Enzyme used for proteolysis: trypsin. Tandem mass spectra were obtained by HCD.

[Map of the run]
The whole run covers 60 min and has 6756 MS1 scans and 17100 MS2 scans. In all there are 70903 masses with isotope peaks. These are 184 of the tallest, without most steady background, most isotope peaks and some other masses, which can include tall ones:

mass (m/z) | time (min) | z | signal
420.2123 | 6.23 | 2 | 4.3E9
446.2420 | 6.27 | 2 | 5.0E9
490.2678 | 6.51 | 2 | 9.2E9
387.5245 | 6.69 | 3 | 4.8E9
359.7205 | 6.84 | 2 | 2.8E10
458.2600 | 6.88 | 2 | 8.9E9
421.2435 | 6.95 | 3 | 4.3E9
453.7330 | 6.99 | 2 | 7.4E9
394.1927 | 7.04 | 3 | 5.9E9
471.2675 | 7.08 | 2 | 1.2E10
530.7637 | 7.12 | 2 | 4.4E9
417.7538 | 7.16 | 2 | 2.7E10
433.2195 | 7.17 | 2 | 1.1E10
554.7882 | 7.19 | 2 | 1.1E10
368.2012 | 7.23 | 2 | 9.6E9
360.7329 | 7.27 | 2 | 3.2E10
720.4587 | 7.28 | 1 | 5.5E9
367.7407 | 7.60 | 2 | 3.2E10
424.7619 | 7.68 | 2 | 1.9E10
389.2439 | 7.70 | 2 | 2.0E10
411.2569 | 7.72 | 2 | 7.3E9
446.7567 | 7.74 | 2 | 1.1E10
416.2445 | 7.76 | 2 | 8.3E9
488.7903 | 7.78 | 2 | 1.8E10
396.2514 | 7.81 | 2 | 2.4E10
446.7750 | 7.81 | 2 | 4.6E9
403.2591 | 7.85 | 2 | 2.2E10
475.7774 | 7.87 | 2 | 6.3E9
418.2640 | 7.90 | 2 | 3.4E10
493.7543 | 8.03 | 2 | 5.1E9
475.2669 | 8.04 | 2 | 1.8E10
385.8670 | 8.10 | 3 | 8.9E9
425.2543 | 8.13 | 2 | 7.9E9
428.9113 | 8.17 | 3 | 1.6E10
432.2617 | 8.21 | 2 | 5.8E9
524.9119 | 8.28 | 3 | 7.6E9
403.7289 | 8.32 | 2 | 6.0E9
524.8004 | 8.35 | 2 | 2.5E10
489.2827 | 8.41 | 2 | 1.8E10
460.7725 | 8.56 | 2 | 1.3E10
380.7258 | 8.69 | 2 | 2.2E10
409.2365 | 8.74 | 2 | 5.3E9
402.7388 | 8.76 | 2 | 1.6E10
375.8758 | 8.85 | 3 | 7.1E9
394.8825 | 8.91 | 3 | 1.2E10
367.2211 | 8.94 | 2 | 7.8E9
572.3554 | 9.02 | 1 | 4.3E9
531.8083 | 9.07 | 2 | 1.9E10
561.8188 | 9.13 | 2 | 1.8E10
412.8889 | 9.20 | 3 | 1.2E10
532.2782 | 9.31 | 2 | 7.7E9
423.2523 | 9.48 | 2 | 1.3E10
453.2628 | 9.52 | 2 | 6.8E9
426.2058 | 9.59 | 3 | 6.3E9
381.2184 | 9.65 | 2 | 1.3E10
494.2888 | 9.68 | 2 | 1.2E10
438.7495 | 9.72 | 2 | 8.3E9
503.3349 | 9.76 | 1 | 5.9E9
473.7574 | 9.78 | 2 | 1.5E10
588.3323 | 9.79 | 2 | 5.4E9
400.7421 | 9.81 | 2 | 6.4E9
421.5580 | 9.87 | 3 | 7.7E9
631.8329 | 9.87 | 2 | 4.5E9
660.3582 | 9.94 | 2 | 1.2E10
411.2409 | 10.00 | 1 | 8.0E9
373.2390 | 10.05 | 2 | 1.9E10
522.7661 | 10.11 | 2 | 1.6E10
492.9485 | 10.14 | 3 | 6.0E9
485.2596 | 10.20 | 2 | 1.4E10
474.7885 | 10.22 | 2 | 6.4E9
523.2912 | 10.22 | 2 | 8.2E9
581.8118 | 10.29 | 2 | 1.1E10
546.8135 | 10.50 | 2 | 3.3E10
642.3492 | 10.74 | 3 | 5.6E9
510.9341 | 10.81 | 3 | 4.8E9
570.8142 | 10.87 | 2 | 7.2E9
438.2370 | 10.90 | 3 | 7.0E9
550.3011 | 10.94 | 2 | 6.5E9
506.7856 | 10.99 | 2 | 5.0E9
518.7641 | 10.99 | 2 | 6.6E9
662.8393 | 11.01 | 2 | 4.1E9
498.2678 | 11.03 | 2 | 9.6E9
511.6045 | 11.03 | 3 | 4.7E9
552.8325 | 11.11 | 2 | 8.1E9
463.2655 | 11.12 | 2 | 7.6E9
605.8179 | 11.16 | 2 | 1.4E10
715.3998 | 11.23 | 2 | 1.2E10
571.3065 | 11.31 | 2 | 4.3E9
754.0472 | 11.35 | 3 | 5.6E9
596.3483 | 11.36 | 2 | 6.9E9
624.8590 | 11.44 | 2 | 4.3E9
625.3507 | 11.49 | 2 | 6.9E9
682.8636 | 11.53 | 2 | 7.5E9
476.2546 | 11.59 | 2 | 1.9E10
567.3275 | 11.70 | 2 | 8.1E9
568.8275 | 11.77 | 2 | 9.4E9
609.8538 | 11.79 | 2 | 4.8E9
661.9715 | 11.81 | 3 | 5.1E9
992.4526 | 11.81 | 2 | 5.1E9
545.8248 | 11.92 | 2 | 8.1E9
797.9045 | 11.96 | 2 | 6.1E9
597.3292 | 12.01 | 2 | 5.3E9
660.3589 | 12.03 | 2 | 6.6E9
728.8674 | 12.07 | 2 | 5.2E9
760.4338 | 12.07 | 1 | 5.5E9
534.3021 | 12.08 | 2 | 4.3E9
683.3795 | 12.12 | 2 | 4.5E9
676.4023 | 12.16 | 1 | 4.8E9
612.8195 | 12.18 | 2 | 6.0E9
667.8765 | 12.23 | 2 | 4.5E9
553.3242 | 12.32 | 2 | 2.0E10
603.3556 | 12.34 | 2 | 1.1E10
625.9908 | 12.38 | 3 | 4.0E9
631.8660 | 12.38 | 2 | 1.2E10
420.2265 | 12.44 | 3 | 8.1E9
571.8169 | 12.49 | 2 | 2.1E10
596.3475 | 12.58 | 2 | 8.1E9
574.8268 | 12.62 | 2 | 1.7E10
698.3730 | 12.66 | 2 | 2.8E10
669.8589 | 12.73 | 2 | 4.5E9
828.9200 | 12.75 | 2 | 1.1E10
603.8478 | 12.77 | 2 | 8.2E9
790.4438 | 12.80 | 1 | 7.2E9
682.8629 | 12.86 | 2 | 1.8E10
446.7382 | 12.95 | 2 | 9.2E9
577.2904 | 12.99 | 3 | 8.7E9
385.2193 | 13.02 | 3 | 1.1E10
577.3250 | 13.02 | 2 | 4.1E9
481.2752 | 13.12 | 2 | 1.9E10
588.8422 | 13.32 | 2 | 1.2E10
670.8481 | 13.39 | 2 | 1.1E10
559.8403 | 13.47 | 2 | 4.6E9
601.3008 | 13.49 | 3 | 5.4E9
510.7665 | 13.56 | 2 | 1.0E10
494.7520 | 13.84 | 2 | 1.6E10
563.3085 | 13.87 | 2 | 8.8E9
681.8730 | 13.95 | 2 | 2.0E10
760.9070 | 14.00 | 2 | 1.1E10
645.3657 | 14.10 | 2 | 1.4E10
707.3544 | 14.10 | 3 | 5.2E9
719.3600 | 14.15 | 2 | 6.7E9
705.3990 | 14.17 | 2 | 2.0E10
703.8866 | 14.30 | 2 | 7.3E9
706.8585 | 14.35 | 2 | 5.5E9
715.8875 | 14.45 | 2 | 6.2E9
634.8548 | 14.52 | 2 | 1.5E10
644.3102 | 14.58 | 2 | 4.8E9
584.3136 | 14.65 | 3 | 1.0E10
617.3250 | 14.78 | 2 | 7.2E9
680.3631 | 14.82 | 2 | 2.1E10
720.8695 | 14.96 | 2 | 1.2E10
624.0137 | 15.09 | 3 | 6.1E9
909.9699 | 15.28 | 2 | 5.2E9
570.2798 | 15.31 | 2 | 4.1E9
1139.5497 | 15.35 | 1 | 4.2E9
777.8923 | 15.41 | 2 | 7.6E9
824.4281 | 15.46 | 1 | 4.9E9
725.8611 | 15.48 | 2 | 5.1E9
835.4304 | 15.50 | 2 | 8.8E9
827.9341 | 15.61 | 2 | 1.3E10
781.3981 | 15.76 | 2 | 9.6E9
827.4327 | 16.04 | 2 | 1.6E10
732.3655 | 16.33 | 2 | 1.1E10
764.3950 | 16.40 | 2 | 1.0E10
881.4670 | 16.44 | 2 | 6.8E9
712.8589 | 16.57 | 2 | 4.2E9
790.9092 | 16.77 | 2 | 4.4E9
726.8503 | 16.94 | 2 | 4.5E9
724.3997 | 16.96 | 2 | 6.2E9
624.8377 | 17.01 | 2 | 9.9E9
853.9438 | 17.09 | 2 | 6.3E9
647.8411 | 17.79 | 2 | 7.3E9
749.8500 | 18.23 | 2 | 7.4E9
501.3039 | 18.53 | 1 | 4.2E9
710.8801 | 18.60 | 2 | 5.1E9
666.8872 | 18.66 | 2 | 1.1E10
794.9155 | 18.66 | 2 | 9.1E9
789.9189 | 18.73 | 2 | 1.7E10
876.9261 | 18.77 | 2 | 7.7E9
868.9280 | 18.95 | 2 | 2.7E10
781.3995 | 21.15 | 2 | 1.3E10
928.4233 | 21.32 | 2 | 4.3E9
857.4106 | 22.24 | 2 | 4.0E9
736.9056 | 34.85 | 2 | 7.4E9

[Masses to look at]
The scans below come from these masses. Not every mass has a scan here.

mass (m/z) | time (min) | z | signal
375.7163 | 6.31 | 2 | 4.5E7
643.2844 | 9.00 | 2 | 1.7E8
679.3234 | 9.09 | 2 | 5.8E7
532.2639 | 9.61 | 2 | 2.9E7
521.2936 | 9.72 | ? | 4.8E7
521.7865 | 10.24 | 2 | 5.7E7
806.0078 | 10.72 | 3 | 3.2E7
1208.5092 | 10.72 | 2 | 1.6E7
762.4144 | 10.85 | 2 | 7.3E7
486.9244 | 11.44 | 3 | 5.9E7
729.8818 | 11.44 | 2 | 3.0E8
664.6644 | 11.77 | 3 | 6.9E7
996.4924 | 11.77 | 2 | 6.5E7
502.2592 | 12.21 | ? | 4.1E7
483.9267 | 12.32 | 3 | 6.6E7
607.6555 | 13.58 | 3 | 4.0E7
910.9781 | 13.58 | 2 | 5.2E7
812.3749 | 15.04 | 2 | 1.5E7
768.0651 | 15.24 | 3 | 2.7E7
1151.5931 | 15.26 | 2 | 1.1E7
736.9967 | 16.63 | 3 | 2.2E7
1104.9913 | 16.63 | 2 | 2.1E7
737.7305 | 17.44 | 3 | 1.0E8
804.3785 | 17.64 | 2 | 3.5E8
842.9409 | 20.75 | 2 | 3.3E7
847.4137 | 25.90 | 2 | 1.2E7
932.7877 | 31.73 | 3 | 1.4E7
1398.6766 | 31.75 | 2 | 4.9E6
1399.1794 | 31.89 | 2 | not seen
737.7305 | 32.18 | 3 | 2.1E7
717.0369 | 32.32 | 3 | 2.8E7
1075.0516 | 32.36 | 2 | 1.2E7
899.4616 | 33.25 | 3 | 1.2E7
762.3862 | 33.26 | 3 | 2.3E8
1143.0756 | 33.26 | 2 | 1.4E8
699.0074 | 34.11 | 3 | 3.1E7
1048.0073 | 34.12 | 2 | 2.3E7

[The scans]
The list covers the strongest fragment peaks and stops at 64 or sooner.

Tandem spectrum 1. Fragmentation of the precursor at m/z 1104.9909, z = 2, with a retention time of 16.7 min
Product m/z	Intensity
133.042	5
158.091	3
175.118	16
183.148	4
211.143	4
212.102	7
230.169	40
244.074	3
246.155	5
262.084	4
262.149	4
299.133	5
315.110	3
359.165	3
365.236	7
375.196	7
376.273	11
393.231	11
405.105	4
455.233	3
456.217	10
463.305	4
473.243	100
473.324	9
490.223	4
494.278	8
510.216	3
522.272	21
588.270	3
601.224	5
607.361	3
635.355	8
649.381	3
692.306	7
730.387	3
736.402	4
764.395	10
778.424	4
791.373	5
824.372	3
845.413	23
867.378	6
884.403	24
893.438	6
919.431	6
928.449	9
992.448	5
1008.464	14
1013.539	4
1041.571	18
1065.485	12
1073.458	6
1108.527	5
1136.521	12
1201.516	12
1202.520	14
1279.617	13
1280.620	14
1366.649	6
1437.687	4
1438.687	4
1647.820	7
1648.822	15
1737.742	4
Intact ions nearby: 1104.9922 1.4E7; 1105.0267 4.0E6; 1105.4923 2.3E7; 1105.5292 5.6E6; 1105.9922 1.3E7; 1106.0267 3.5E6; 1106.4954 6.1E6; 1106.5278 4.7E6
Annotation:
- y4, 473.243
- intact tag, 230.169
- b2, 522.272
- y1, 175.118
- b6, 1008.464
- y11 M+1, 1202.520
- y11, 1201.516
- b8, 1136.521
- b7, 1065.485
- b1, 393.231
- b4, 764.395
- y4-NH3, 456.217
- b3, 635.355
- a2, 494.278
- a1, 365.236
- internal PN, 212.102
- y9, 1073.458
- b5, 893.438
- a8, 1108.527
- C(cam) immonium, 133.042
- internal PVC[+57.0215]ED, 601.224
- internal PNS, 299.133
- y2, 262.149
- internal C[+57.0215]ED, 405.105
- a4, 736.402
- y4-H2O, 455.233
- a3, 607.361
- y1-NH3, 158.091
- y3-NH3, 359.165
- y5, 588.270
Matches:
1. [+229.1629]-YELEEDGAPVC[+57.0215]EDPNSR: firm

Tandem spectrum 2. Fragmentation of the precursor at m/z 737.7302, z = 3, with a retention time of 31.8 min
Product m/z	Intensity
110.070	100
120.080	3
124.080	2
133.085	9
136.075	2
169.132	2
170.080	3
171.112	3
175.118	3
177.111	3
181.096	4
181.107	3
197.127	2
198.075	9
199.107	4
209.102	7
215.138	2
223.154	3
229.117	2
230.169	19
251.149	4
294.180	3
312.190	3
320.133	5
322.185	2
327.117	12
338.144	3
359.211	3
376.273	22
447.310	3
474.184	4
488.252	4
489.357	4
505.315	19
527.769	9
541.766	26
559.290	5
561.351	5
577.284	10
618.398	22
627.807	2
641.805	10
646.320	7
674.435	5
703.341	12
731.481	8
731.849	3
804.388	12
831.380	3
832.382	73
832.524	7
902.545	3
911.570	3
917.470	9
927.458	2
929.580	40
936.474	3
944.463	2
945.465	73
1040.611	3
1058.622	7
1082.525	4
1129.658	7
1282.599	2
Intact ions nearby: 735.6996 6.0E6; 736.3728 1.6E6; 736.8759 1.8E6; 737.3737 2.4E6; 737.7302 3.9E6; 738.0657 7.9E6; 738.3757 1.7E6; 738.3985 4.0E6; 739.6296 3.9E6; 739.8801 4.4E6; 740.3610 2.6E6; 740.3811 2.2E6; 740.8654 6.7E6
Annotation:
- H immonium, 110.070
- b6, 832.382
- b7, 945.465
- y6, 929.580
- b8++, 541.766
- y3, 618.398
- y1, 376.273
- intact tag, 230.169
- y2, 505.315
- b5, 703.341
- a6, 804.388
- b10++, 641.805
- b9++, 577.284
- a7, 917.470
- y4, 731.481
- y8, 1129.658
- y5, 832.524
- b4, 646.320
- internal HA, 209.102
- y7, 1058.622
- b3, 559.290
- internal HAE-H2O, 320.133
- internal PT, 199.107
- b2, 488.252
- b8, 1082.525
- internal PT-H2O, 181.096
- internal LH, 251.149
- y7-H2O, 1040.611
- b1, 359.211
- y6-H2O, 911.570
- internal PTI-H2O, 294.180
- internal HA-CO, 181.107
- b12-H2O++, 731.849
- internal LH-CO, 223.154
- internal PTI, 312.190
- internal HAE, 338.144
- internal PT-CO, 171.112
- b7-H2O, 927.458
- internal TI, 215.138
- internal TI-H2O, 197.127
- b10, 1282.599
- internal LHA, 322.185
Matches:
1. [+229.1629]-EEASGELHAEPTIIEK[+229.1629]: firm

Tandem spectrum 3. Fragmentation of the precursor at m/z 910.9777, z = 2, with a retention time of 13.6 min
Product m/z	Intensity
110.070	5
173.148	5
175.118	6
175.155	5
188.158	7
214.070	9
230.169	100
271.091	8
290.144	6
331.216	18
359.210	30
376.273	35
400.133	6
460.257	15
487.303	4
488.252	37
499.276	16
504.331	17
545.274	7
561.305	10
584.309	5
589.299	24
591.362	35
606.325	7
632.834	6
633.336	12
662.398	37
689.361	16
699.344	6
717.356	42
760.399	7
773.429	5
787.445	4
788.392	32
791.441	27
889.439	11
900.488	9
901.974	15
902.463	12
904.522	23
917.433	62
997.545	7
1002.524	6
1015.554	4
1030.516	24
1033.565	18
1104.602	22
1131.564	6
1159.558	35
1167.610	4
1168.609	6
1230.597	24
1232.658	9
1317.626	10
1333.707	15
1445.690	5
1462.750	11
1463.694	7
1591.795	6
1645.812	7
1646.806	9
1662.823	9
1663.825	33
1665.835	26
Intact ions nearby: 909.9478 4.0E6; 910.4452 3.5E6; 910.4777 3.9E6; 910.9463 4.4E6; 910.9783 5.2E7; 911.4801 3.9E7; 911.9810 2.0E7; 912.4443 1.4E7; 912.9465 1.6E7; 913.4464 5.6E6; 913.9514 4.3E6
Annotation:
- intact tag, 230.169
- b6, 917.433
- b4, 717.356
- y4, 662.398
- b2, 488.252
- b8, 1159.558
- y3, 591.362
- y1, 376.273
- b5, 788.392
- b1, 359.210
- y5, 791.441
- b3, 589.299
- b9, 1230.597
- b7, 1030.516
- y6, 904.522
- y8, 1104.602
- y7, 1033.565
- a1, 331.216
- y2, 504.331
- a4, 689.361
- a2, 460.257
- prec-H2O++, 901.974
- y10, 1333.707
- prec-NH3++, 902.463
- y11, 1462.750
- a6, 889.439
- a3, 561.305
- b10, 1317.626
- y9, 1232.658
- a5, 760.399
- b4-H2O, 699.344
- a8, 1131.564
- a7, 1002.524
- b11, 1445.690
- y5-H2O, 773.429
- y2-NH3, 487.303
- y7-H2O, 1015.554
Matches:
1. [+229.1629]-EETQAELEASQK[+229.1629]: firm

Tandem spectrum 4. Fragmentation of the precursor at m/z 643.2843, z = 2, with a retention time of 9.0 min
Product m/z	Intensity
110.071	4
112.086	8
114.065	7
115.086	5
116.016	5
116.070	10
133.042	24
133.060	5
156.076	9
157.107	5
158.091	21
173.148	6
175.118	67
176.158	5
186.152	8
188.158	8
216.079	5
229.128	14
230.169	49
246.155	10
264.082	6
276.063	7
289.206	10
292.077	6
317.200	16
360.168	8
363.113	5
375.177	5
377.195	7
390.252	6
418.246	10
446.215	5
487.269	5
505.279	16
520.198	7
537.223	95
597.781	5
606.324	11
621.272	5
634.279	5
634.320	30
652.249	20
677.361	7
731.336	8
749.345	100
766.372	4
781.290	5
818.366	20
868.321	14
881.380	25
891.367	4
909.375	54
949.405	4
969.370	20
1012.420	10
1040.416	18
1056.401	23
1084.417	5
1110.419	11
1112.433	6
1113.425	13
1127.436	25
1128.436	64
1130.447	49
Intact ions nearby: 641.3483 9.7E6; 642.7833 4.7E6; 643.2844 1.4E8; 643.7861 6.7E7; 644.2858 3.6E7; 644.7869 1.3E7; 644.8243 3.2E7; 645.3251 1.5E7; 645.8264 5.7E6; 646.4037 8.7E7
Annotation:
- b5, 749.345
- y4, 537.223
- y1, 175.118
- b6, 909.375
- intact tag, 230.169
- b4, 634.320
- a6, 881.380
- C(cam) immonium, 133.042
- y1-NH3, 158.091
- y8, 969.370
- y5, 652.249
- b7, 1040.416
- b1, 317.200
- b3, 505.279
- y2-NH3, 229.128
- y7, 868.321
- a4, 606.324
- a1, 289.206
- y2, 246.155
- a7, 1012.420
- b2, 418.246
- R-NH3 immonium, 112.086
- y3-NH3, 360.168
- b5-H2O, 731.336
- y4-NH3, 520.198
- y3, 377.195
- internal DC[+57.0215], 276.063
- internal C[+57.0215]M, 292.077
- internal C[+57.0215]M-CO, 264.082
- a2, 390.252
- internal C[+57.0215]MA, 363.113
- prec-H2O++, 634.279
- y1-H2O, 157.107
- y6, 781.290
- b3-H2O, 487.269
- b6-H2O, 891.367
Matches:
1. [+229.1629]-STSEDC[+57.0215]MAR: firm

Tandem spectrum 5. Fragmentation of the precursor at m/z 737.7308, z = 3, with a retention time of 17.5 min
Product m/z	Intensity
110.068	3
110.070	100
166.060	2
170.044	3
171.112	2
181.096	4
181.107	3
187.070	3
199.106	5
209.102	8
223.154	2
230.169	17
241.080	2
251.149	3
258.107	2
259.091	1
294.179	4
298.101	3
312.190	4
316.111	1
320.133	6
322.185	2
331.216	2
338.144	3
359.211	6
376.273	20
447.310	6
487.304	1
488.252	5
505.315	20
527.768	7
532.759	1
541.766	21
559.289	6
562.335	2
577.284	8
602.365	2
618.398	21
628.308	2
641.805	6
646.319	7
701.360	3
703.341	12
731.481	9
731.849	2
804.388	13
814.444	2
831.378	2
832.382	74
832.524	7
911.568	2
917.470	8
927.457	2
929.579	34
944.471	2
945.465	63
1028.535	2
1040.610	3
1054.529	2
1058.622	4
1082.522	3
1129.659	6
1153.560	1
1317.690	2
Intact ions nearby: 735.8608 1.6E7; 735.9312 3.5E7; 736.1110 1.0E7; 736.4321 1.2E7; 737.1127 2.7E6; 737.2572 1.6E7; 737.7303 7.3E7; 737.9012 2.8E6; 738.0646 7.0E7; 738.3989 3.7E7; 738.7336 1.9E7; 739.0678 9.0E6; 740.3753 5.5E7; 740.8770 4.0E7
The same precursor as scan 2, but 14 min earlier. The peaks in common include scan 2's y1, y2, y3, y4, y5, y6, y7 and y8.
Annotation:
- H immonium, 110.070
- b6, 832.382
- b7, 945.465
- y6, 929.579
- y3, 618.398
- b8++, 541.766
- y1, 376.273
- y2, 505.315
- intact tag, 230.169
- a6, 804.388
- b5, 703.341
- y4, 731.481
- a7, 917.470
- b9++, 577.284
- internal HA, 209.102
- y5, 832.524
- b4, 646.319
- internal HAE-H2O, 320.133
- b10++, 641.805
- y8, 1129.659
- b1, 359.211
- b3, 559.289
- b2, 488.252
- internal PT, 199.106
- y7, 1058.622
- internal PTI, 312.190
- internal PT-H2O, 181.096
- internal PTI-H2O, 294.179
- internal HA-CO, 181.107
- internal GE, 187.070
- internal LH, 251.149
- internal HAE, 338.144
- b8, 1082.522
- y7-H2O, 1040.610
- internal PT-CO, 171.112
- internal LHA, 322.185
- internal LH-CO, 223.154
- b7-H2O, 927.457
- y6-H2O, 911.568
- a1, 331.216
- b4-H2O, 628.308
- a8, 1054.529
- b12-H2O++, 731.849
- y2-H2O, 487.304
- b9, 1153.560
- b8-H2O++, 532.759
Matches:
1. [+229.1629]-EEASGELHAEPTIIEK[+229.1629]: firm

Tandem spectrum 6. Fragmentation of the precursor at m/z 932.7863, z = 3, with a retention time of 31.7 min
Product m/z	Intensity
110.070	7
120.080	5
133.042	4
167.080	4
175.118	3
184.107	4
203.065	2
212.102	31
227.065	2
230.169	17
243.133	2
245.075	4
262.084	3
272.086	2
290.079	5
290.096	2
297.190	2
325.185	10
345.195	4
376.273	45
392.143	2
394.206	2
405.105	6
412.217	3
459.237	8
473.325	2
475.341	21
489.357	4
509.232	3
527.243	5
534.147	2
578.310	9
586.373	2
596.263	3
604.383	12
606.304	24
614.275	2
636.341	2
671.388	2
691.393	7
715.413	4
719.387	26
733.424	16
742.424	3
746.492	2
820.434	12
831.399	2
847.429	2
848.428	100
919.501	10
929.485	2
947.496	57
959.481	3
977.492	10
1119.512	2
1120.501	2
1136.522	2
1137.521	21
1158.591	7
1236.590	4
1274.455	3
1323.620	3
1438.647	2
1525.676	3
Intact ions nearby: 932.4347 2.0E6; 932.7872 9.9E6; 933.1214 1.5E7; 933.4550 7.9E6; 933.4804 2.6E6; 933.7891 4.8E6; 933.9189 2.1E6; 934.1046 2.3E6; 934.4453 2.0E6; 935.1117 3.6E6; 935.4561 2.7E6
Annotation:
- b5, 848.428
- b6, 947.496
- y1, 376.273
- internal PN, 212.102
- b4, 719.387
- b3, 606.304
- y7, 1137.521
- y2, 475.341
- intact tag, 230.169
- y4, 733.424
- y3, 604.383
- a5, 820.434
- a6, 919.501
- y6, 977.492
- internal PNL, 325.185
- a3, 578.310
- b2, 459.237
- b8, 1158.591
- a4, 691.393
- internal C[+57.0215]ED, 405.105
- F immonium, 120.080
- internal PNLSD, 527.243
- internal C[+57.0215]E, 290.079
- C(cam) immonium, 133.042
- b1, 345.195
- internal PN-CO, 184.107
- y4-H2O, 715.413
- y8, 1236.590
- internal ED, 245.075
- y9, 1323.620
- y6-H2O, 959.481
- internal C[+57.0215]E-CO, 262.084
- y11, 1525.676
- internal PNLS, 412.217
- y3-H2O, 586.373
- internal SDS-H2O, 272.086
- y7-H2O, 1119.512
- y7-NH3, 1120.501
- internal PNLSDS, 614.275
- b6-H2O, 929.485
- internal SD, 203.065
- internal SDS, 290.096
- internal ED-H2O, 227.065
- y10, 1438.647
- internal LE, 243.133
- b5-NH3, 831.399
- internal C[+57.0215]EDE, 534.147
Matches:
1. [+229.1629]-DNFLEVPNLSDSVC[+57.0215]EDEEVK[+229.1629]: firm

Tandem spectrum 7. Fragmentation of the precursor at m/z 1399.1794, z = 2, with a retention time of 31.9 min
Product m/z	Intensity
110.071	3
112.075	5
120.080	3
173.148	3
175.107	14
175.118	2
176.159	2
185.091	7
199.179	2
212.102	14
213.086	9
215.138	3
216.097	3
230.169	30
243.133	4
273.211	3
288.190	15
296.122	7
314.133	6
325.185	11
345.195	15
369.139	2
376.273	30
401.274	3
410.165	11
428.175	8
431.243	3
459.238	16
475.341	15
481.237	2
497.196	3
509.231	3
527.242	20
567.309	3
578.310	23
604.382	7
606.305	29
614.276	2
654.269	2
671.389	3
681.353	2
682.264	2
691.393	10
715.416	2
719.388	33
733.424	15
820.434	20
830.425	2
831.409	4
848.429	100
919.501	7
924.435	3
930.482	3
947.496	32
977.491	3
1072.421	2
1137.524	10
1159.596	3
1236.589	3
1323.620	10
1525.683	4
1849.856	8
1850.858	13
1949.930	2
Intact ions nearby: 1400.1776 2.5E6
Annotation:
- b5, 848.429
- b4, 719.388
- b6, 947.496
- y1, 376.273
- intact tag, 230.169
- b3, 606.305
- a3, 578.310
- a5, 820.434
- internal PNLSD, 527.242
- b2, 459.238
- y4, 733.424
- b1, 345.195
- y2, 475.341
- internal PN, 212.102
- y14 M+1, 1850.858
- internal PNL, 325.185
- a4, 691.393
- y9, 1323.620
- y7, 1137.524
- y14, 1849.856
- y3, 604.382
- a6, 919.501
- b5-NH3, 831.409
- y11, 1525.683
- internal LE, 243.133
- a2, 431.243
- y6, 977.491
- F immonium, 120.080
- internal LE-CO, 215.138
- y8, 1236.589
- internal PNLSDS, 614.276
- y4-H2O, 715.416
- b5-H2O, 830.425
Matches:
1. [+229.1629]-DNFLEVPNLSDSVC[+57.0215]EDEEVK[+229.1629] via the M+1 peak: firm

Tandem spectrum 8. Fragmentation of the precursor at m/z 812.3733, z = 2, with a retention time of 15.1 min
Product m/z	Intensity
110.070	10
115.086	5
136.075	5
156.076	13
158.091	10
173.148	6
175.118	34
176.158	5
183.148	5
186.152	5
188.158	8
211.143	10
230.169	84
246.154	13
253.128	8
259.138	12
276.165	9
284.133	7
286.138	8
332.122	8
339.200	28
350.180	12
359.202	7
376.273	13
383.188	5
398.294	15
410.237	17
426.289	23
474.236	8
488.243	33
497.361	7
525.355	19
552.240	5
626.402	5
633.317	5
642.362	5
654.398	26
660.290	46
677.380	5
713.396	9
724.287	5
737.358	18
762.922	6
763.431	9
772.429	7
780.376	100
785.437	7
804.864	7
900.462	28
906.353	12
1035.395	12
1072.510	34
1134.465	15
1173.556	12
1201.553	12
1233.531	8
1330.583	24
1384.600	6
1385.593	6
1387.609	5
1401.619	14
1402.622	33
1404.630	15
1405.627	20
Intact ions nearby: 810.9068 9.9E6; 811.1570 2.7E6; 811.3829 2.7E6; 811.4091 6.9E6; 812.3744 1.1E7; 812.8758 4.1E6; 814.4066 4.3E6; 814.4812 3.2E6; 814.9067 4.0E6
Annotation:
- prec-CH4SO++, 780.376
- intact tag, 230.169
- y6-CH4SO, 660.290
- y1, 175.118
- b8, 1072.510
- y4-CH4SO, 488.243
- b6, 900.462
- b4, 654.398
- b10-H2O, 1330.583
- b2, 426.289
- b3, 525.355
- a2, 398.294
- y10-CH4SO, 1134.465
- y8-CH4SO, 906.353
- b9, 1201.553
- a9, 1173.556
- y9-CH4SO, 1035.395
- y2-NH3, 259.138
- y1-NH3, 158.091
- y2, 276.165
- y11-CH4SO, 1233.531
- b5, 785.437
- y3-CH4SO, 359.202
- a3, 497.361
- y6, 724.287
- y4, 552.240
- a4, 626.402
Matches:
1. [+229.1629]-PVVEMDGDEM[+15.9949]TR: firm

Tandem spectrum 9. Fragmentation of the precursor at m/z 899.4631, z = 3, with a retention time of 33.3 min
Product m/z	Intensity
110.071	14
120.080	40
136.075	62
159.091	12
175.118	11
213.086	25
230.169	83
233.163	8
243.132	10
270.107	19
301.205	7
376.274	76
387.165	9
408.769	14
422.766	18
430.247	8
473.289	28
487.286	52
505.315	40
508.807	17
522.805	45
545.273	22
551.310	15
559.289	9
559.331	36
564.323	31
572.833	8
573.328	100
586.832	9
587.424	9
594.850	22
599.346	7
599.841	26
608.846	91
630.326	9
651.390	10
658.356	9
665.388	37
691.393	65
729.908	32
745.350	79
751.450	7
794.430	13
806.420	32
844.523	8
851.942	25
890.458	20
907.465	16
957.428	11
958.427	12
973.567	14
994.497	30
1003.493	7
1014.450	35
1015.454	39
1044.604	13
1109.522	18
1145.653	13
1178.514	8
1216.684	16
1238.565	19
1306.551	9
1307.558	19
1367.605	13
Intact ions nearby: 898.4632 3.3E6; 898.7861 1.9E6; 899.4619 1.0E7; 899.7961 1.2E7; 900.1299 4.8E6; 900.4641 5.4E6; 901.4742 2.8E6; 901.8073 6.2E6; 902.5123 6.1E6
Annotation:
- b6++, 573.328
- b7++, 608.846
- intact tag, 230.169
- y1, 376.274
- y3, 691.393
- b4++, 487.286
- b5++, 522.805
- y2, 505.315
- b8++, 665.388
- y4, 806.420
- b9++, 729.908
- b6-H2O++, 564.323
- y6, 994.497
- b7-H2O++, 599.841
- b11++, 851.942
- y8, 1238.565
- y7, 1109.522
- b3++, 422.766
- y5, 907.465
- b7, 1216.684
- b4, 973.567
- b6, 1145.653
- y9, 1367.605
- b10++, 794.430
- b5, 1044.604
- W immonium, 159.091
- internal LE, 243.132
- b1, 587.424
- b3, 844.523
- b14++, 1003.493
Matches:
1. [+229.1629]-K[+229.1629]QEEATALEEDSTDWEK[+229.1629]: firm

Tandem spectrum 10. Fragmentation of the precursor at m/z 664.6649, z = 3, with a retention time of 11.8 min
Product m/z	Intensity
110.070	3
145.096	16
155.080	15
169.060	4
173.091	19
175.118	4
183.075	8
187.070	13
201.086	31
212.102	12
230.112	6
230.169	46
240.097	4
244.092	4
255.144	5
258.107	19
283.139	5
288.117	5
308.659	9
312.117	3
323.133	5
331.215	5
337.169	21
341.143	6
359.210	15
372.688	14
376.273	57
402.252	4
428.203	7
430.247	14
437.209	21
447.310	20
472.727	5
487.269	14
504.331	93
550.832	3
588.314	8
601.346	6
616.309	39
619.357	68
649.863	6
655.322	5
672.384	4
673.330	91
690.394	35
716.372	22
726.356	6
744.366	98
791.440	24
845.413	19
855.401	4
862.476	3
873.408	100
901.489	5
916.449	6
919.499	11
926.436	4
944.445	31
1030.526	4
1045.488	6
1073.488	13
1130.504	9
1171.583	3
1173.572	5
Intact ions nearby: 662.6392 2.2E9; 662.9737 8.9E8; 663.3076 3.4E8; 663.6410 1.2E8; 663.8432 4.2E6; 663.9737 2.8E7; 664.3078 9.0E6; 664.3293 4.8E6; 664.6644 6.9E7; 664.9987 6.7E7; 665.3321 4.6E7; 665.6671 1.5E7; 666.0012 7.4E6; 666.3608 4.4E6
Annotation:
- b7, 873.408
- b6, 744.366
- y3, 504.331
- b5, 673.330
- y4, 619.357
- y1, 376.273
- intact tag, 230.169
- b4, 616.309
- y5, 690.394
- internal AE, 201.086
- b8, 944.445
- y6, 791.440
- a6, 716.372
- y2, 447.310
- internal AT, 173.091
- internal AGE, 258.107
- a7, 845.413
- internal AT-CO, 145.096
- internal AT-H2O, 155.080
- b1, 359.210
- b3, 487.269
- b2, 430.247
- b9, 1073.488
- internal GE, 187.070
- internal GAT-H2O, 212.102
- y8, 919.499
- b10, 1130.504
- internal AE-H2O, 183.075
- a4, 588.314
- y4-H2O, 601.346
- b6-H2O, 726.356
- a8, 916.449
- internal GAT, 230.112
- a9, 1045.488
- internal TAD, 288.117
- y8-H2O, 901.489
- b5-H2O, 655.322
- a1, 331.215
- internal GE-H2O, 169.060
- b8-H2O, 926.436
- internal GEG, 244.092
- a2, 402.252
- y9-H2O, 1030.526
- y5-H2O, 672.384
- b7-H2O, 855.401
- internal AGE-H2O, 240.097
- y7, 862.476
Matches:
1. [+229.1629]-EAGEGAEAEGATADGAK[+229.1629]: firm

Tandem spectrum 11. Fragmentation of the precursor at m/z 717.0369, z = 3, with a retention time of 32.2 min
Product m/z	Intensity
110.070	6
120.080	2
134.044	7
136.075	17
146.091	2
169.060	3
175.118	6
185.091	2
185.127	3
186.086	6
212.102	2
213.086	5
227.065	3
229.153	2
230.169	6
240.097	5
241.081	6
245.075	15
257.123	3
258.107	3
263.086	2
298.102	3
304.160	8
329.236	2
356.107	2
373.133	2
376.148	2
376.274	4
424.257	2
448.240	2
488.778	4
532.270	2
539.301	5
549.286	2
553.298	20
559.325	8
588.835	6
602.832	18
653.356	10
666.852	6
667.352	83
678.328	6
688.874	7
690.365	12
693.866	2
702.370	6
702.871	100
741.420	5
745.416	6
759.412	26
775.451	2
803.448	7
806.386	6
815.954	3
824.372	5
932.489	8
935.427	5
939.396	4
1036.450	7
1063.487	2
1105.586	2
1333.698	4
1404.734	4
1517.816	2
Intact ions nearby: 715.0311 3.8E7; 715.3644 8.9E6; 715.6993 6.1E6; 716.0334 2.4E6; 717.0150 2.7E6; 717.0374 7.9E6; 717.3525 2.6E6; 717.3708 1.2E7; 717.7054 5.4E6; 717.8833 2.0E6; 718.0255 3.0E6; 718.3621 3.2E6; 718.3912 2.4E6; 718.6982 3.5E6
Annotation:
- b8++, 702.871
- b7++, 667.352
- b9++, 759.412
- b5++, 553.298
- b6++, 602.832
- y2-H2O, 245.075
- y1, 134.044
- intact tag, 230.169
- internal GQ, 186.086
- internal QE-H2O, 240.097
- b8, 1404.734
- b4++, 488.778
- b7, 1333.698
- internal QE, 258.107
- internal AGQ, 257.123
- internal AL, 185.127
- b10++, 815.954
- y2, 263.086
- b5, 1105.586
- b3++, 424.257
- y3-H2O, 373.133
- b8-H2O++, 693.866
- b9, 1517.816
Matches:
1. [+229.1629]-MK[+229.1629]EEEVEALLAGQED: firm

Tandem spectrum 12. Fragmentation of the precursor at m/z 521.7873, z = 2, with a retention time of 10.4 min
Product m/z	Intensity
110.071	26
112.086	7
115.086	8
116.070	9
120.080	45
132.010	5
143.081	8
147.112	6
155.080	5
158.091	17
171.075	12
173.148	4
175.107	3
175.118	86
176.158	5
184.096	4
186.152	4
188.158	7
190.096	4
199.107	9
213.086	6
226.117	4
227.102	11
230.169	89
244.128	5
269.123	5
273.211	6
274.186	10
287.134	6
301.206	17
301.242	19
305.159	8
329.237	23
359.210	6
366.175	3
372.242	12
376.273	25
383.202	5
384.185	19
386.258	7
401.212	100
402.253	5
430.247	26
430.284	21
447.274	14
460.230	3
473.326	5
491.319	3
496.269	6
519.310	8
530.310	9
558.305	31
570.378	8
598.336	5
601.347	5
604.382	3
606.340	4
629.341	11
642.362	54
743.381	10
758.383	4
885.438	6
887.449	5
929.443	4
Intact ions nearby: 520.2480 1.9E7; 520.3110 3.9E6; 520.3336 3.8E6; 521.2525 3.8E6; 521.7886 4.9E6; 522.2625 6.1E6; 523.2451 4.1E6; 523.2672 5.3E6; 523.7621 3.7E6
Annotation: none made
Matches: not identified

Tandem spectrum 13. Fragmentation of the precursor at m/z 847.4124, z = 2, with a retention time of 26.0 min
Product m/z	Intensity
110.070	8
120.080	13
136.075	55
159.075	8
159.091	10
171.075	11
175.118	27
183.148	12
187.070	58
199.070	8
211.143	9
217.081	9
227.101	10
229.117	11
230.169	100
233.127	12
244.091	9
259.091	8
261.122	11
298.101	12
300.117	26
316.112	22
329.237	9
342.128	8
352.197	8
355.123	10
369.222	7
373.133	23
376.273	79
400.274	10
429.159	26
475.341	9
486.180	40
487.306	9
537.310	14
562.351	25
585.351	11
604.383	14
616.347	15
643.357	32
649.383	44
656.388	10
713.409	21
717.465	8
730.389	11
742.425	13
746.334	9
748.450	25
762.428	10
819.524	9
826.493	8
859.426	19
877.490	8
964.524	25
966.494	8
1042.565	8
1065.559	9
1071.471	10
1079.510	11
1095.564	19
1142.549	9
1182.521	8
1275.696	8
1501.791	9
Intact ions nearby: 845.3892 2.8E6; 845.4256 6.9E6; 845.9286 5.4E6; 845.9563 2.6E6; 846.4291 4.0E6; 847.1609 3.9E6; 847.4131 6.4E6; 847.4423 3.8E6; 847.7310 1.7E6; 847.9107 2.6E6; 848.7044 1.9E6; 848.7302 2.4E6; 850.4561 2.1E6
Annotation:
- intact tag, 230.169
- y1, 376.273
- y3, 649.383
- b5, 486.180
- b4, 429.159
- b3, 300.117
- y6, 964.524
- y2, 562.351
- y4, 748.450
- internal GEEG, 373.133
- internal GEE, 316.112
- y7, 1095.564
- internal GEE-H2O, 298.101
- b2, 171.075
- W immonium, 159.091
- y5, 877.490
Matches:
1. [+42.0106]-AGEEGLMSEVSWK[+229.1629]: firm

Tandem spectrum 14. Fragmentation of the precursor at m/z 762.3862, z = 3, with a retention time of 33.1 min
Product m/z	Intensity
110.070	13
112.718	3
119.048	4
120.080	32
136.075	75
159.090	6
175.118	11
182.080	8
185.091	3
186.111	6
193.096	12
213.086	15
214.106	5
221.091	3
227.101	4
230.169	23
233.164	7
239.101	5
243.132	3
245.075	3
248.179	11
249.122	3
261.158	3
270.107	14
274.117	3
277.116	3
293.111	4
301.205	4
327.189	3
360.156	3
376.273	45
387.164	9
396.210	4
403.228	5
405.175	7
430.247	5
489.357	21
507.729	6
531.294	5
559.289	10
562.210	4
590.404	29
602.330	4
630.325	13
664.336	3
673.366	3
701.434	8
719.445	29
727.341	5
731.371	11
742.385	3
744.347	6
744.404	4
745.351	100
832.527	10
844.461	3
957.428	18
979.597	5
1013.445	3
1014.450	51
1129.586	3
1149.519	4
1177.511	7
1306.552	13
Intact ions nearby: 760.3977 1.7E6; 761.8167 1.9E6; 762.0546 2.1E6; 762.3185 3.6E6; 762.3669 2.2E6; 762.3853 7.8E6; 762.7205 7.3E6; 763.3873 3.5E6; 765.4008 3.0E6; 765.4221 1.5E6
Annotation:
- b5, 745.351
- Y immonium, 136.075
- b8, 1014.450
- y1, 376.273
- F immonium, 120.080
- y4, 719.445
- y3, 590.404
- intact tag, 230.169
- y2, 489.357
- b7, 957.428
- internal DP, 213.086
- internal PDG, 270.107
- b4, 630.325
- b10, 1306.552
- internal GY-CO, 193.096
- y5, 832.527
- b3, 559.289
- y4-H2O, 701.434
- internal FL-CO, 233.164
- b9, 1177.511
- a3, 531.294
- b2, 430.247
- b5-H2O, 727.341
- y6, 979.597
- internal YE, 293.111
- b1, 301.205
- a9, 1149.519
- a4, 602.330
- internal PDGYE, 562.210
- internal GY, 221.091
- internal EF-CO, 249.122
- internal LE, 243.132
- internal DP-CO, 185.091
- internal FL, 261.158
- internal EF, 277.116
Matches:
1. [+229.1629]-AEEADPDGYEFLETLK[+229.1629]: firm

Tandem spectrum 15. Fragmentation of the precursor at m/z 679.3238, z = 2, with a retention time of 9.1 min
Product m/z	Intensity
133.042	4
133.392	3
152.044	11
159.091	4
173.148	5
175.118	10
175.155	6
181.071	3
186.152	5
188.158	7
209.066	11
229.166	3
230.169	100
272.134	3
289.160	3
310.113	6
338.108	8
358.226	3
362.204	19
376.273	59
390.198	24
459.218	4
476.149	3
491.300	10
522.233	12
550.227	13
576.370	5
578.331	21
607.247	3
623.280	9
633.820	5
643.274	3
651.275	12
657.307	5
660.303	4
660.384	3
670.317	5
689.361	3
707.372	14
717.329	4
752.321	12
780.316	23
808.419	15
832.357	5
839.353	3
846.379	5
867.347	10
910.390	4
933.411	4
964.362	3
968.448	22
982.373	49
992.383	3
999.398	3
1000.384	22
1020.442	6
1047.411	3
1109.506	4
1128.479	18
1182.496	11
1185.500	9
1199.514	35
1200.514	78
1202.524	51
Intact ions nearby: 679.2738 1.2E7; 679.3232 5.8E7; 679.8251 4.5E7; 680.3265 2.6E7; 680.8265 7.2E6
Annotation:
- intact tag, 230.169
- y1, 376.273
- b6, 982.373
- b1, 390.198
- b4, 780.316
- y6, 968.448
- y3, 578.331
- a1, 362.204
- y5, 808.419
- y4, 707.372
- b2, 550.227
- b3, 651.275
- a2, 522.233
- a4, 752.321
- b5, 867.347
- y2, 491.300
- a3, 623.280
- prec-H2O++, 670.317
- C(cam) immonium, 133.042
- y4-H2O, 689.361
- b6-H2O, 964.362
- a5, 839.353
Matches:
1. [+229.1629]-C[+57.0215]C[+57.0215]TESDK[+229.1629]: firm

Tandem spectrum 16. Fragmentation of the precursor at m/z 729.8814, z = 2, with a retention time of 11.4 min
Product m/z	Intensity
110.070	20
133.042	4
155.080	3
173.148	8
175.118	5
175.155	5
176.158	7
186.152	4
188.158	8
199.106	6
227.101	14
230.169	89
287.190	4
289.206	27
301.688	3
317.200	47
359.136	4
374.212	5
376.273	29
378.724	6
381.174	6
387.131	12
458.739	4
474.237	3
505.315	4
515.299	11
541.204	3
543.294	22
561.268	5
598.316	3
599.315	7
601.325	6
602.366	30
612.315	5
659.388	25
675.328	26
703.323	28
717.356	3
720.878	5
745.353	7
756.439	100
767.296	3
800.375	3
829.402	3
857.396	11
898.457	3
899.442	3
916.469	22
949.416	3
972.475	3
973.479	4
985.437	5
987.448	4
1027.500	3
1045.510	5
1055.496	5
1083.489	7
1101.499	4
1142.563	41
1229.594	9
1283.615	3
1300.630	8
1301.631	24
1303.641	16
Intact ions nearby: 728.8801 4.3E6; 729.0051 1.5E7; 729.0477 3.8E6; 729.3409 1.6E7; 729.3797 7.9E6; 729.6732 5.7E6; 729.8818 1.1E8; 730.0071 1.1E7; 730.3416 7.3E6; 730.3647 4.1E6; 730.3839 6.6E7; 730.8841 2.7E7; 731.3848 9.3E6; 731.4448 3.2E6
Annotation:
- y5, 756.439
- intact tag, 230.169
- b1, 317.200
- y8, 1142.563
- y3, 602.366
- y1, 376.273
- b4, 703.323
- a1, 289.206
- a4, 675.328
- y4, 659.388
- b3, 543.294
- y6, 916.469
- internal PE, 227.101
- internal PEC[+57.0215], 387.131
- a3, 515.299
- b6, 857.396
- b8, 1083.489
- y5++, 378.724
- internal PGPE, 381.174
- internal PE-CO, 199.106
- prec-H2O++, 720.878
- y7, 1045.510
- a8, 1055.496
- y6++, 458.739
- y2, 505.315
- C(cam) immonium, 133.042
- y7-H2O, 1027.500
- y6-NH3, 899.442
- internal PEC[+57.0215]PG, 541.204
- internal PG, 155.080
- y6-H2O, 898.457
- a6, 829.402
- b5, 800.375
Matches:
1. [+229.1629]-SPEC[+57.0215]PGPEK[+229.1629]: firm

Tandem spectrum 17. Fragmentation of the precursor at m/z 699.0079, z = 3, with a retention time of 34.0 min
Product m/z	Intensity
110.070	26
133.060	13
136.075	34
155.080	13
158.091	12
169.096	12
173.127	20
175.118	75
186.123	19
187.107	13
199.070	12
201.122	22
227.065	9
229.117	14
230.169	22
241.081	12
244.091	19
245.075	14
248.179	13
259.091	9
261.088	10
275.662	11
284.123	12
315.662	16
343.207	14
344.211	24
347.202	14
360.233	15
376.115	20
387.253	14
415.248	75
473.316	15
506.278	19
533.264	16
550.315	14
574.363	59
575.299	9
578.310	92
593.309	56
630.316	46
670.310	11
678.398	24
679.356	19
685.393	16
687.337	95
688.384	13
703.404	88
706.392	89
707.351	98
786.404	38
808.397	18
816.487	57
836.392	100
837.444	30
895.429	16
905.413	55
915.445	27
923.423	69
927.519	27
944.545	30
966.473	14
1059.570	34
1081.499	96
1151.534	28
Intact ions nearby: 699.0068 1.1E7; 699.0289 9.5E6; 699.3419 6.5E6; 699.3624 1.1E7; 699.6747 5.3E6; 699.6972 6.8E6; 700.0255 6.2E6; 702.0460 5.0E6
Annotation:
- b7, 1081.499
- y7, 687.337
- b4, 706.392
- y1, 175.118
- b3, 593.309
- y6, 630.316
- y8, 786.404
- y9, 915.445
- a4, 678.398
- intact tag, 230.169
- internal MED, 376.115
- b2, 506.278
- y6++, 315.662
- y5, 533.264
- b6, 966.473
- y3, 347.202
- b4-H2O, 688.384
- y1-NH3, 158.091
- internal PGE, 284.123
- y7-NH3, 670.310
- b3-H2O, 575.299
Matches:
1. [+229.1629]-FESIMEDVEVGPGETAR: firm

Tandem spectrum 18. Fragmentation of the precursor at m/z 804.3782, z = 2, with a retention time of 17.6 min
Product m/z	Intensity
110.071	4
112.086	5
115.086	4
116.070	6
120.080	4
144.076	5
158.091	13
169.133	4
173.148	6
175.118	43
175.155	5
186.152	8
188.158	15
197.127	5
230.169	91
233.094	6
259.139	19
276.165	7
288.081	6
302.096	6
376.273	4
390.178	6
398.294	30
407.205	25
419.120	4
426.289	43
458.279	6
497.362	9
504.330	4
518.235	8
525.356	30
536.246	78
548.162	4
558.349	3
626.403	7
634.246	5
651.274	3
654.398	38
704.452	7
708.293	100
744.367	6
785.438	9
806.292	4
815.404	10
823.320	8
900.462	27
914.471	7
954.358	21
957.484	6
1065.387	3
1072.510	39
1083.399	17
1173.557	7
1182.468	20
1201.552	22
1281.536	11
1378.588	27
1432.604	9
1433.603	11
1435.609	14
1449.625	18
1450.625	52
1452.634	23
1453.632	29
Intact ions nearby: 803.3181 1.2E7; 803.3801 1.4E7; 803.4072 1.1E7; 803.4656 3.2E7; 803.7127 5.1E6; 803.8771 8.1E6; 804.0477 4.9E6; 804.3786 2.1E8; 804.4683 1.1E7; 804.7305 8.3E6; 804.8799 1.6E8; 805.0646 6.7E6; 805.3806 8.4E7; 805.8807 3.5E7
Compared with scan 8, this peptide measures about 15.99 Da lighter. Shared peaks include scan 8's b3, b4, b5, b6, b8, b9, y1 and y2. Shifted by that mass: that scan's y4 to 536.246, y6 to 708.293.
Annotation:
- y6, 708.293
- intact tag, 230.169
- y4, 536.246
- y1, 175.118
- b2, 426.289
- b8, 1072.510
- b4, 654.398
- b3, 525.356
- a2, 398.294
- b6, 900.462
- y3, 407.205
- b9, 1201.552
- y8, 954.358
- y10, 1182.468
- y2-NH3, 259.139
- y9, 1083.399
- y1-NH3, 158.091
- y11, 1281.536
- b5, 785.438
- a3, 497.362
- y4-H2O, 518.235
- y7, 823.320
- a9, 1173.557
- a4, 626.403
- y2, 276.165
- internal MT, 233.094
- y3-NH3, 390.178
- internal DGD, 288.081
- b7, 957.484
- internal GDE, 302.096
- R-NH3 immonium, 112.086
- y5-NH3, 634.246
- y7-NH3, 806.292
- internal MDGD, 419.120
- y9-H2O, 1065.387
- y5, 651.274
Matches:
1. [+229.1629]-PVVEMDGDEMTR: firm

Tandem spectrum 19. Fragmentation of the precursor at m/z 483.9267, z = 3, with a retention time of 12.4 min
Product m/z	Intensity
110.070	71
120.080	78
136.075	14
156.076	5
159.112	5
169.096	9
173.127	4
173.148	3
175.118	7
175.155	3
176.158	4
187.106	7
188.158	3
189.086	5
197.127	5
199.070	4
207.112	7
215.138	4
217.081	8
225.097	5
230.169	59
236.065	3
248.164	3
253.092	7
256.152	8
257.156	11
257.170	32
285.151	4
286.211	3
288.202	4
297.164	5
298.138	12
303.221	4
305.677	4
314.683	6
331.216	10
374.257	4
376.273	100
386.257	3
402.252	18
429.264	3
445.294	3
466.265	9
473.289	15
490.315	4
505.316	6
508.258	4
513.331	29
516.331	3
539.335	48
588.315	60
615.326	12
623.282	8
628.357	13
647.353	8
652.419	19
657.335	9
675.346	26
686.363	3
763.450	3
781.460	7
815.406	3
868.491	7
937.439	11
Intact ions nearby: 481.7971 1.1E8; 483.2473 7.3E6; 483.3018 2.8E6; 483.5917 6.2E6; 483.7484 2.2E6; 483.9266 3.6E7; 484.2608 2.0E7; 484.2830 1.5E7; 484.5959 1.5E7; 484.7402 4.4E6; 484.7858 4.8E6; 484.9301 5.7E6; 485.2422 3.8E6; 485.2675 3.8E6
Annotation:
- y1, 376.273
- F immonium, 120.080
- H immonium, 110.070
- b4, 588.315
- intact tag, 230.169
- y2++, 257.170
- y2, 513.331
- b5, 675.346
- b2, 402.252
- b3, 473.289
- y3, 628.357
- b7, 937.439
- b1, 331.216
- b5-H2O, 657.335
- a5, 647.353
- internal DH, 253.092
- y3++, 314.683
- internal DH-CO, 225.097
- a1, 303.221
- a2, 374.257
- y3-H2O++, 305.677
- a3, 445.294
Matches:
1. [+229.1629]-TAADSFDHK[+229.1629]: firm

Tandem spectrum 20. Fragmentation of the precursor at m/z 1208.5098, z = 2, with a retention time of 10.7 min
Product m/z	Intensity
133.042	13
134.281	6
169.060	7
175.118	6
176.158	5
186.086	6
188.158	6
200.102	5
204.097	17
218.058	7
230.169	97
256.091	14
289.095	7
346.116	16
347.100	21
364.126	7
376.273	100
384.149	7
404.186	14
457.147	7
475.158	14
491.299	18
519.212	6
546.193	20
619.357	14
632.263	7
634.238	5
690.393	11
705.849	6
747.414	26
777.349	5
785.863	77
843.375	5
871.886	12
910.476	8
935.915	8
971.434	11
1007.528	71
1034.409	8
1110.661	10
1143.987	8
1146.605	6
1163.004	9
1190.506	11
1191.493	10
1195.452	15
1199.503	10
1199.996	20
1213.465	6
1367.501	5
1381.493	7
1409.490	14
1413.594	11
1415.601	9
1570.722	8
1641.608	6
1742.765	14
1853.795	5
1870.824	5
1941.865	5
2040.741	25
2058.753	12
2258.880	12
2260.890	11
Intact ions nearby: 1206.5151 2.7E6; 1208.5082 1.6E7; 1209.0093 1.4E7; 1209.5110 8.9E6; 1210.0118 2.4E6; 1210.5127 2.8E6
Annotation:
- y1, 376.273
- intact tag, 230.169
- y11++, 785.863
- y7, 1007.528
- y5, 747.414
- b18, 2040.741
- b3, 347.100
- prec-NH3++, 1199.996
- b5, 546.193
- y2, 491.299
- internal GC[+57.0215]Q, 346.116
- y13, 1742.765
- b4, 475.158
- y3, 619.357
- b12, 1409.490
- C(cam) immonium, 133.042
- y13++, 871.886
- y15++, 971.434
- y4, 690.393
- prec-H2O++, 1199.503
- y6, 910.476
- y11, 1570.722
- y18++, 1143.987
- y14++, 935.915
- b4-H2O, 457.147
- internal PYGAQD, 632.263
- b2-H2O, 169.060
- internal C[+57.0215]Q, 289.095
- internal GC[+57.0215], 218.058
- a12, 1381.493
- y8-NH3, 1146.605
- internal QG, 186.086
- y10++, 705.849
- y14, 1870.824
- y12++, 843.375
- internal QA, 200.102
- y14-NH3, 1853.795
- y15, 1941.865
- y11-NH3++, 777.349
Matches:
1. [+42.0106]-SGC[+57.0215]QAQGDC[+57.0215]C[+57.0215]SRPYGAQDK[+229.1629]: firm

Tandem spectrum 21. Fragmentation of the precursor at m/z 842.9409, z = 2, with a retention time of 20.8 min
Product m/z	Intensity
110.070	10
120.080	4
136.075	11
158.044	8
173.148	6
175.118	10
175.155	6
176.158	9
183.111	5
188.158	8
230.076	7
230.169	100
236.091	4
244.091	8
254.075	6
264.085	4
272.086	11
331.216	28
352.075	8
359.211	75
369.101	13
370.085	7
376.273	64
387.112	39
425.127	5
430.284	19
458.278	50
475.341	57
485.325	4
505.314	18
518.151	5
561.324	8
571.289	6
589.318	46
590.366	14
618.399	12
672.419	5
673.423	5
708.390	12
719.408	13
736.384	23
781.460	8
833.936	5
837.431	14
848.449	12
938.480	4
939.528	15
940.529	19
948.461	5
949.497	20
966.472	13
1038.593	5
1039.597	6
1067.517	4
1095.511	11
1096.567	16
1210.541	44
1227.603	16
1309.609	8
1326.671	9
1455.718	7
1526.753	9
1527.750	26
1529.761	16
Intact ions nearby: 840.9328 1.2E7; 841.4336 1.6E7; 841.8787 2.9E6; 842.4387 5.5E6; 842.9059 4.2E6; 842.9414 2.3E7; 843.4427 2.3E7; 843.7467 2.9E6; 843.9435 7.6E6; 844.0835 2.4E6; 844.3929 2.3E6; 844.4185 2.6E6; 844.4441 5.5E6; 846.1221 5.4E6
Annotation:
- intact tag, 230.169
- b1, 359.211
- y1, 376.273
- y2, 475.341
- b2, 458.278
- b3, 589.318
- b8, 1210.541
- a1, 331.216
- b4, 736.384
- y6, 949.497
- a2, 430.284
- y8, 1227.603
- y7, 1096.567
- b5, 837.431
- y3, 590.366
- b6, 966.472
- y4, 719.408
- y5, 848.449
- a4, 708.390
- b7, 1095.511
- y9, 1326.671
- a3, 561.324
- b9, 1309.609
- prec-H2O++, 833.936
- b6-H2O, 948.461
- a6, 938.480
- F immonium, 120.080
- a7, 1067.517
Matches:
1. [+229.1629]-EVMFTEEDVK[+229.1629]: firm

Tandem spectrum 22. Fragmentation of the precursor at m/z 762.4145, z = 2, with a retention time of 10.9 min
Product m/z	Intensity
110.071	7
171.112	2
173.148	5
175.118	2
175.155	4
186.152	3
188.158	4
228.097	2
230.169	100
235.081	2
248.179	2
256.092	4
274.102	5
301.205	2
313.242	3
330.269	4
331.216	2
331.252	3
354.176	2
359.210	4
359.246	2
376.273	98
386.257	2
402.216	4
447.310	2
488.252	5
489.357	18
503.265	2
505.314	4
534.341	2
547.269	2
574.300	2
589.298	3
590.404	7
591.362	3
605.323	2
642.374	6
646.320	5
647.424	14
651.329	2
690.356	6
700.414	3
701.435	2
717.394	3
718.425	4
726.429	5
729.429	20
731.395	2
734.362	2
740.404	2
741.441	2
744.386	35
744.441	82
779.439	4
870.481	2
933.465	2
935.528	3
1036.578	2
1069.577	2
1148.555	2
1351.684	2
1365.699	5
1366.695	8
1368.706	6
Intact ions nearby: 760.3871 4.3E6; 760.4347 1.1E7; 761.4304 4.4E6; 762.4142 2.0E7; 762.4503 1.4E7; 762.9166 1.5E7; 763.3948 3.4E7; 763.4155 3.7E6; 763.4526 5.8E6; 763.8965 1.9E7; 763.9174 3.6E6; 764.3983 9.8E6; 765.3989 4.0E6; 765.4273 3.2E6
Annotation:
- intact tag, 230.169
- y1, 376.273
- b4, 646.320
- b2, 488.252
- y5, 779.439
- b1, 359.210
- b3, 589.298
- y7, 935.528
- y3, 591.362
- a1, 331.216
- b9, 1148.555
- y8, 1036.578
- y1-NH3, 359.246
- b7, 933.465
Matches:
1. [+229.1629]-EETGVSTSQK[+229.1629]: firm

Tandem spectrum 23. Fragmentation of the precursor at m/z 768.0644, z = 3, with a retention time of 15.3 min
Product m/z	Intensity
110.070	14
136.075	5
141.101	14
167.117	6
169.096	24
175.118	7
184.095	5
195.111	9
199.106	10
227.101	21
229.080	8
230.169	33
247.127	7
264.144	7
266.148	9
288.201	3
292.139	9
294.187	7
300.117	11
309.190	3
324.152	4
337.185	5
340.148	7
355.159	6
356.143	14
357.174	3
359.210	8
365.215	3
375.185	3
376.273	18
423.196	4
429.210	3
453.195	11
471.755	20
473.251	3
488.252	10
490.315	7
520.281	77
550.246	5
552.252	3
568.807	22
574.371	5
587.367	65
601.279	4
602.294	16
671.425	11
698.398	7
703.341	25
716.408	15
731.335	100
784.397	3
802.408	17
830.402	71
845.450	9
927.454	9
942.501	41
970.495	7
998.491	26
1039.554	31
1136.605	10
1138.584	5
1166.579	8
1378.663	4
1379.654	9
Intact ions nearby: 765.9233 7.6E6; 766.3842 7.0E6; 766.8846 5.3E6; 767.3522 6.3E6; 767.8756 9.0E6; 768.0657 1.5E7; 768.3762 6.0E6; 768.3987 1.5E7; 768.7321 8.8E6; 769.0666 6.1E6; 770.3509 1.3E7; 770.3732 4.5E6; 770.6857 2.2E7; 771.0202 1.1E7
Annotation:
- b4, 731.335
- y7++, 520.281
- b5, 830.402
- y3, 587.367
- y6, 942.501
- intact tag, 230.169
- y7, 1039.554
- b7, 998.491
- a4, 703.341
- internal PA, 169.096
- y8++, 568.807
- internal PE, 227.101
- y6++, 471.755
- y1, 376.273
- a5, 802.408
- b3, 602.294
- y4, 716.408
- internal PEE, 356.143
- internal PA-CO, 141.101
- internal PPEE, 453.195
- y8, 1136.605
- internal PE-CO, 199.106
- b2, 488.252
- internal PP, 195.111
- b6, 927.454
- internal PAP, 266.148
- y5, 845.450
- b1, 359.210
- b9, 1166.579
- y4-H2O, 698.398
- y2, 490.315
- a7, 970.495
- y3++, 294.187
- internal PP-CO, 167.117
- a9, 1138.584
- internal PPPEE, 550.246
- internal PAPA, 337.185
- internal PPE, 324.152
- internal VPAP, 365.215
Matches:
1. [+229.1629]-EENEVPAPAPPPEEPNK[+229.1629]: firm

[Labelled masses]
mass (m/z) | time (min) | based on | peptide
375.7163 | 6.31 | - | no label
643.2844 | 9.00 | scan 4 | [+229.1629]-STSEDC[+57.0215]MAR
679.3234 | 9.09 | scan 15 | [+229.1629]-C[+57.0215]C[+57.0215]TESDK[+229.1629]
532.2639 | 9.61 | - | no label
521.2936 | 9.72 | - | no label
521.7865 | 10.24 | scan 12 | no label
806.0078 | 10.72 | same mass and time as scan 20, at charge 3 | [+42.0106]-SGC[+57.0215]QAQGDC[+57.0215]C[+57.0215]SRPYGAQDK[+229.1629]
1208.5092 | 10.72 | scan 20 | [+42.0106]-SGC[+57.0215]QAQGDC[+57.0215]C[+57.0215]SRPYGAQDK[+229.1629]
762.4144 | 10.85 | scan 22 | [+229.1629]-EETGVSTSQK[+229.1629]
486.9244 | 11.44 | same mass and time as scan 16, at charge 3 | [+229.1629]-SPEC[+57.0215]PGPEK[+229.1629]
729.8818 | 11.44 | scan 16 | [+229.1629]-SPEC[+57.0215]PGPEK[+229.1629]
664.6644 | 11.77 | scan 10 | [+229.1629]-EAGEGAEAEGATADGAK[+229.1629]
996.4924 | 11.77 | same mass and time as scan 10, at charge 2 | [+229.1629]-EAGEGAEAEGATADGAK[+229.1629]
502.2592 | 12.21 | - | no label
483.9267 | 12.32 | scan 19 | [+229.1629]-TAADSFDHK[+229.1629]
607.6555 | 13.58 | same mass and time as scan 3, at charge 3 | [+229.1629]-EETQAELEASQK[+229.1629]
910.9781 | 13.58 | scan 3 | [+229.1629]-EETQAELEASQK[+229.1629]
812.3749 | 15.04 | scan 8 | [+229.1629]-PVVEMDGDEM[+15.9949]TR
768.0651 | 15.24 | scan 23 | [+229.1629]-EENEVPAPAPPPEEPNK[+229.1629]
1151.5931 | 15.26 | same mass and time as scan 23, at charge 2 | [+229.1629]-EENEVPAPAPPPEEPNK[+229.1629]
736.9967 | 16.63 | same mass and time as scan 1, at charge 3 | [+229.1629]-YELEEDGAPVC[+57.0215]EDPNSR
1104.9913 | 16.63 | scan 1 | [+229.1629]-YELEEDGAPVC[+57.0215]EDPNSR
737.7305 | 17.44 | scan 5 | [+229.1629]-EEASGELHAEPTIIEK[+229.1629]
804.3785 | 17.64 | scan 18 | [+229.1629]-PVVEMDGDEMTR
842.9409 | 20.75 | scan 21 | [+229.1629]-EVMFTEEDVK[+229.1629]
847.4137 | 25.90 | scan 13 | [+42.0106]-AGEEGLMSEVSWK[+229.1629]
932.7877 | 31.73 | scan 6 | [+229.1629]-DNFLEVPNLSDSVC[+57.0215]EDEEVK[+229.1629]
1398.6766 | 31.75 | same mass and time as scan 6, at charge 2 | [+229.1629]-DNFLEVPNLSDSVC[+57.0215]EDEEVK[+229.1629]
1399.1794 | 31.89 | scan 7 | [+229.1629]-DNFLEVPNLSDSVC[+57.0215]EDEEVK[+229.1629] via the M+1 peak
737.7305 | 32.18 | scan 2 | [+229.1629]-EEASGELHAEPTIIEK[+229.1629]
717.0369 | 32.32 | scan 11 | [+229.1629]-MK[+229.1629]EEEVEALLAGQED
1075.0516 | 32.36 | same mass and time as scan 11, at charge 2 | [+229.1629]-MK[+229.1629]EEEVEALLAGQED
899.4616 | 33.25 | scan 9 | [+229.1629]-K[+229.1629]QEEATALEEDSTDWEK[+229.1629]
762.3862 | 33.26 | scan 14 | [+229.1629]-AEEADPDGYEFLETLK[+229.1629]
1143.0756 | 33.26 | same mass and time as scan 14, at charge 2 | [+229.1629]-AEEADPDGYEFLETLK[+229.1629]
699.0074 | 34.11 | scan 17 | [+229.1629]-FESIMEDVEVGPGETAR
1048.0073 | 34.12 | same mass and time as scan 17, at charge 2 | [+229.1629]-FESIMEDVEVGPGETAR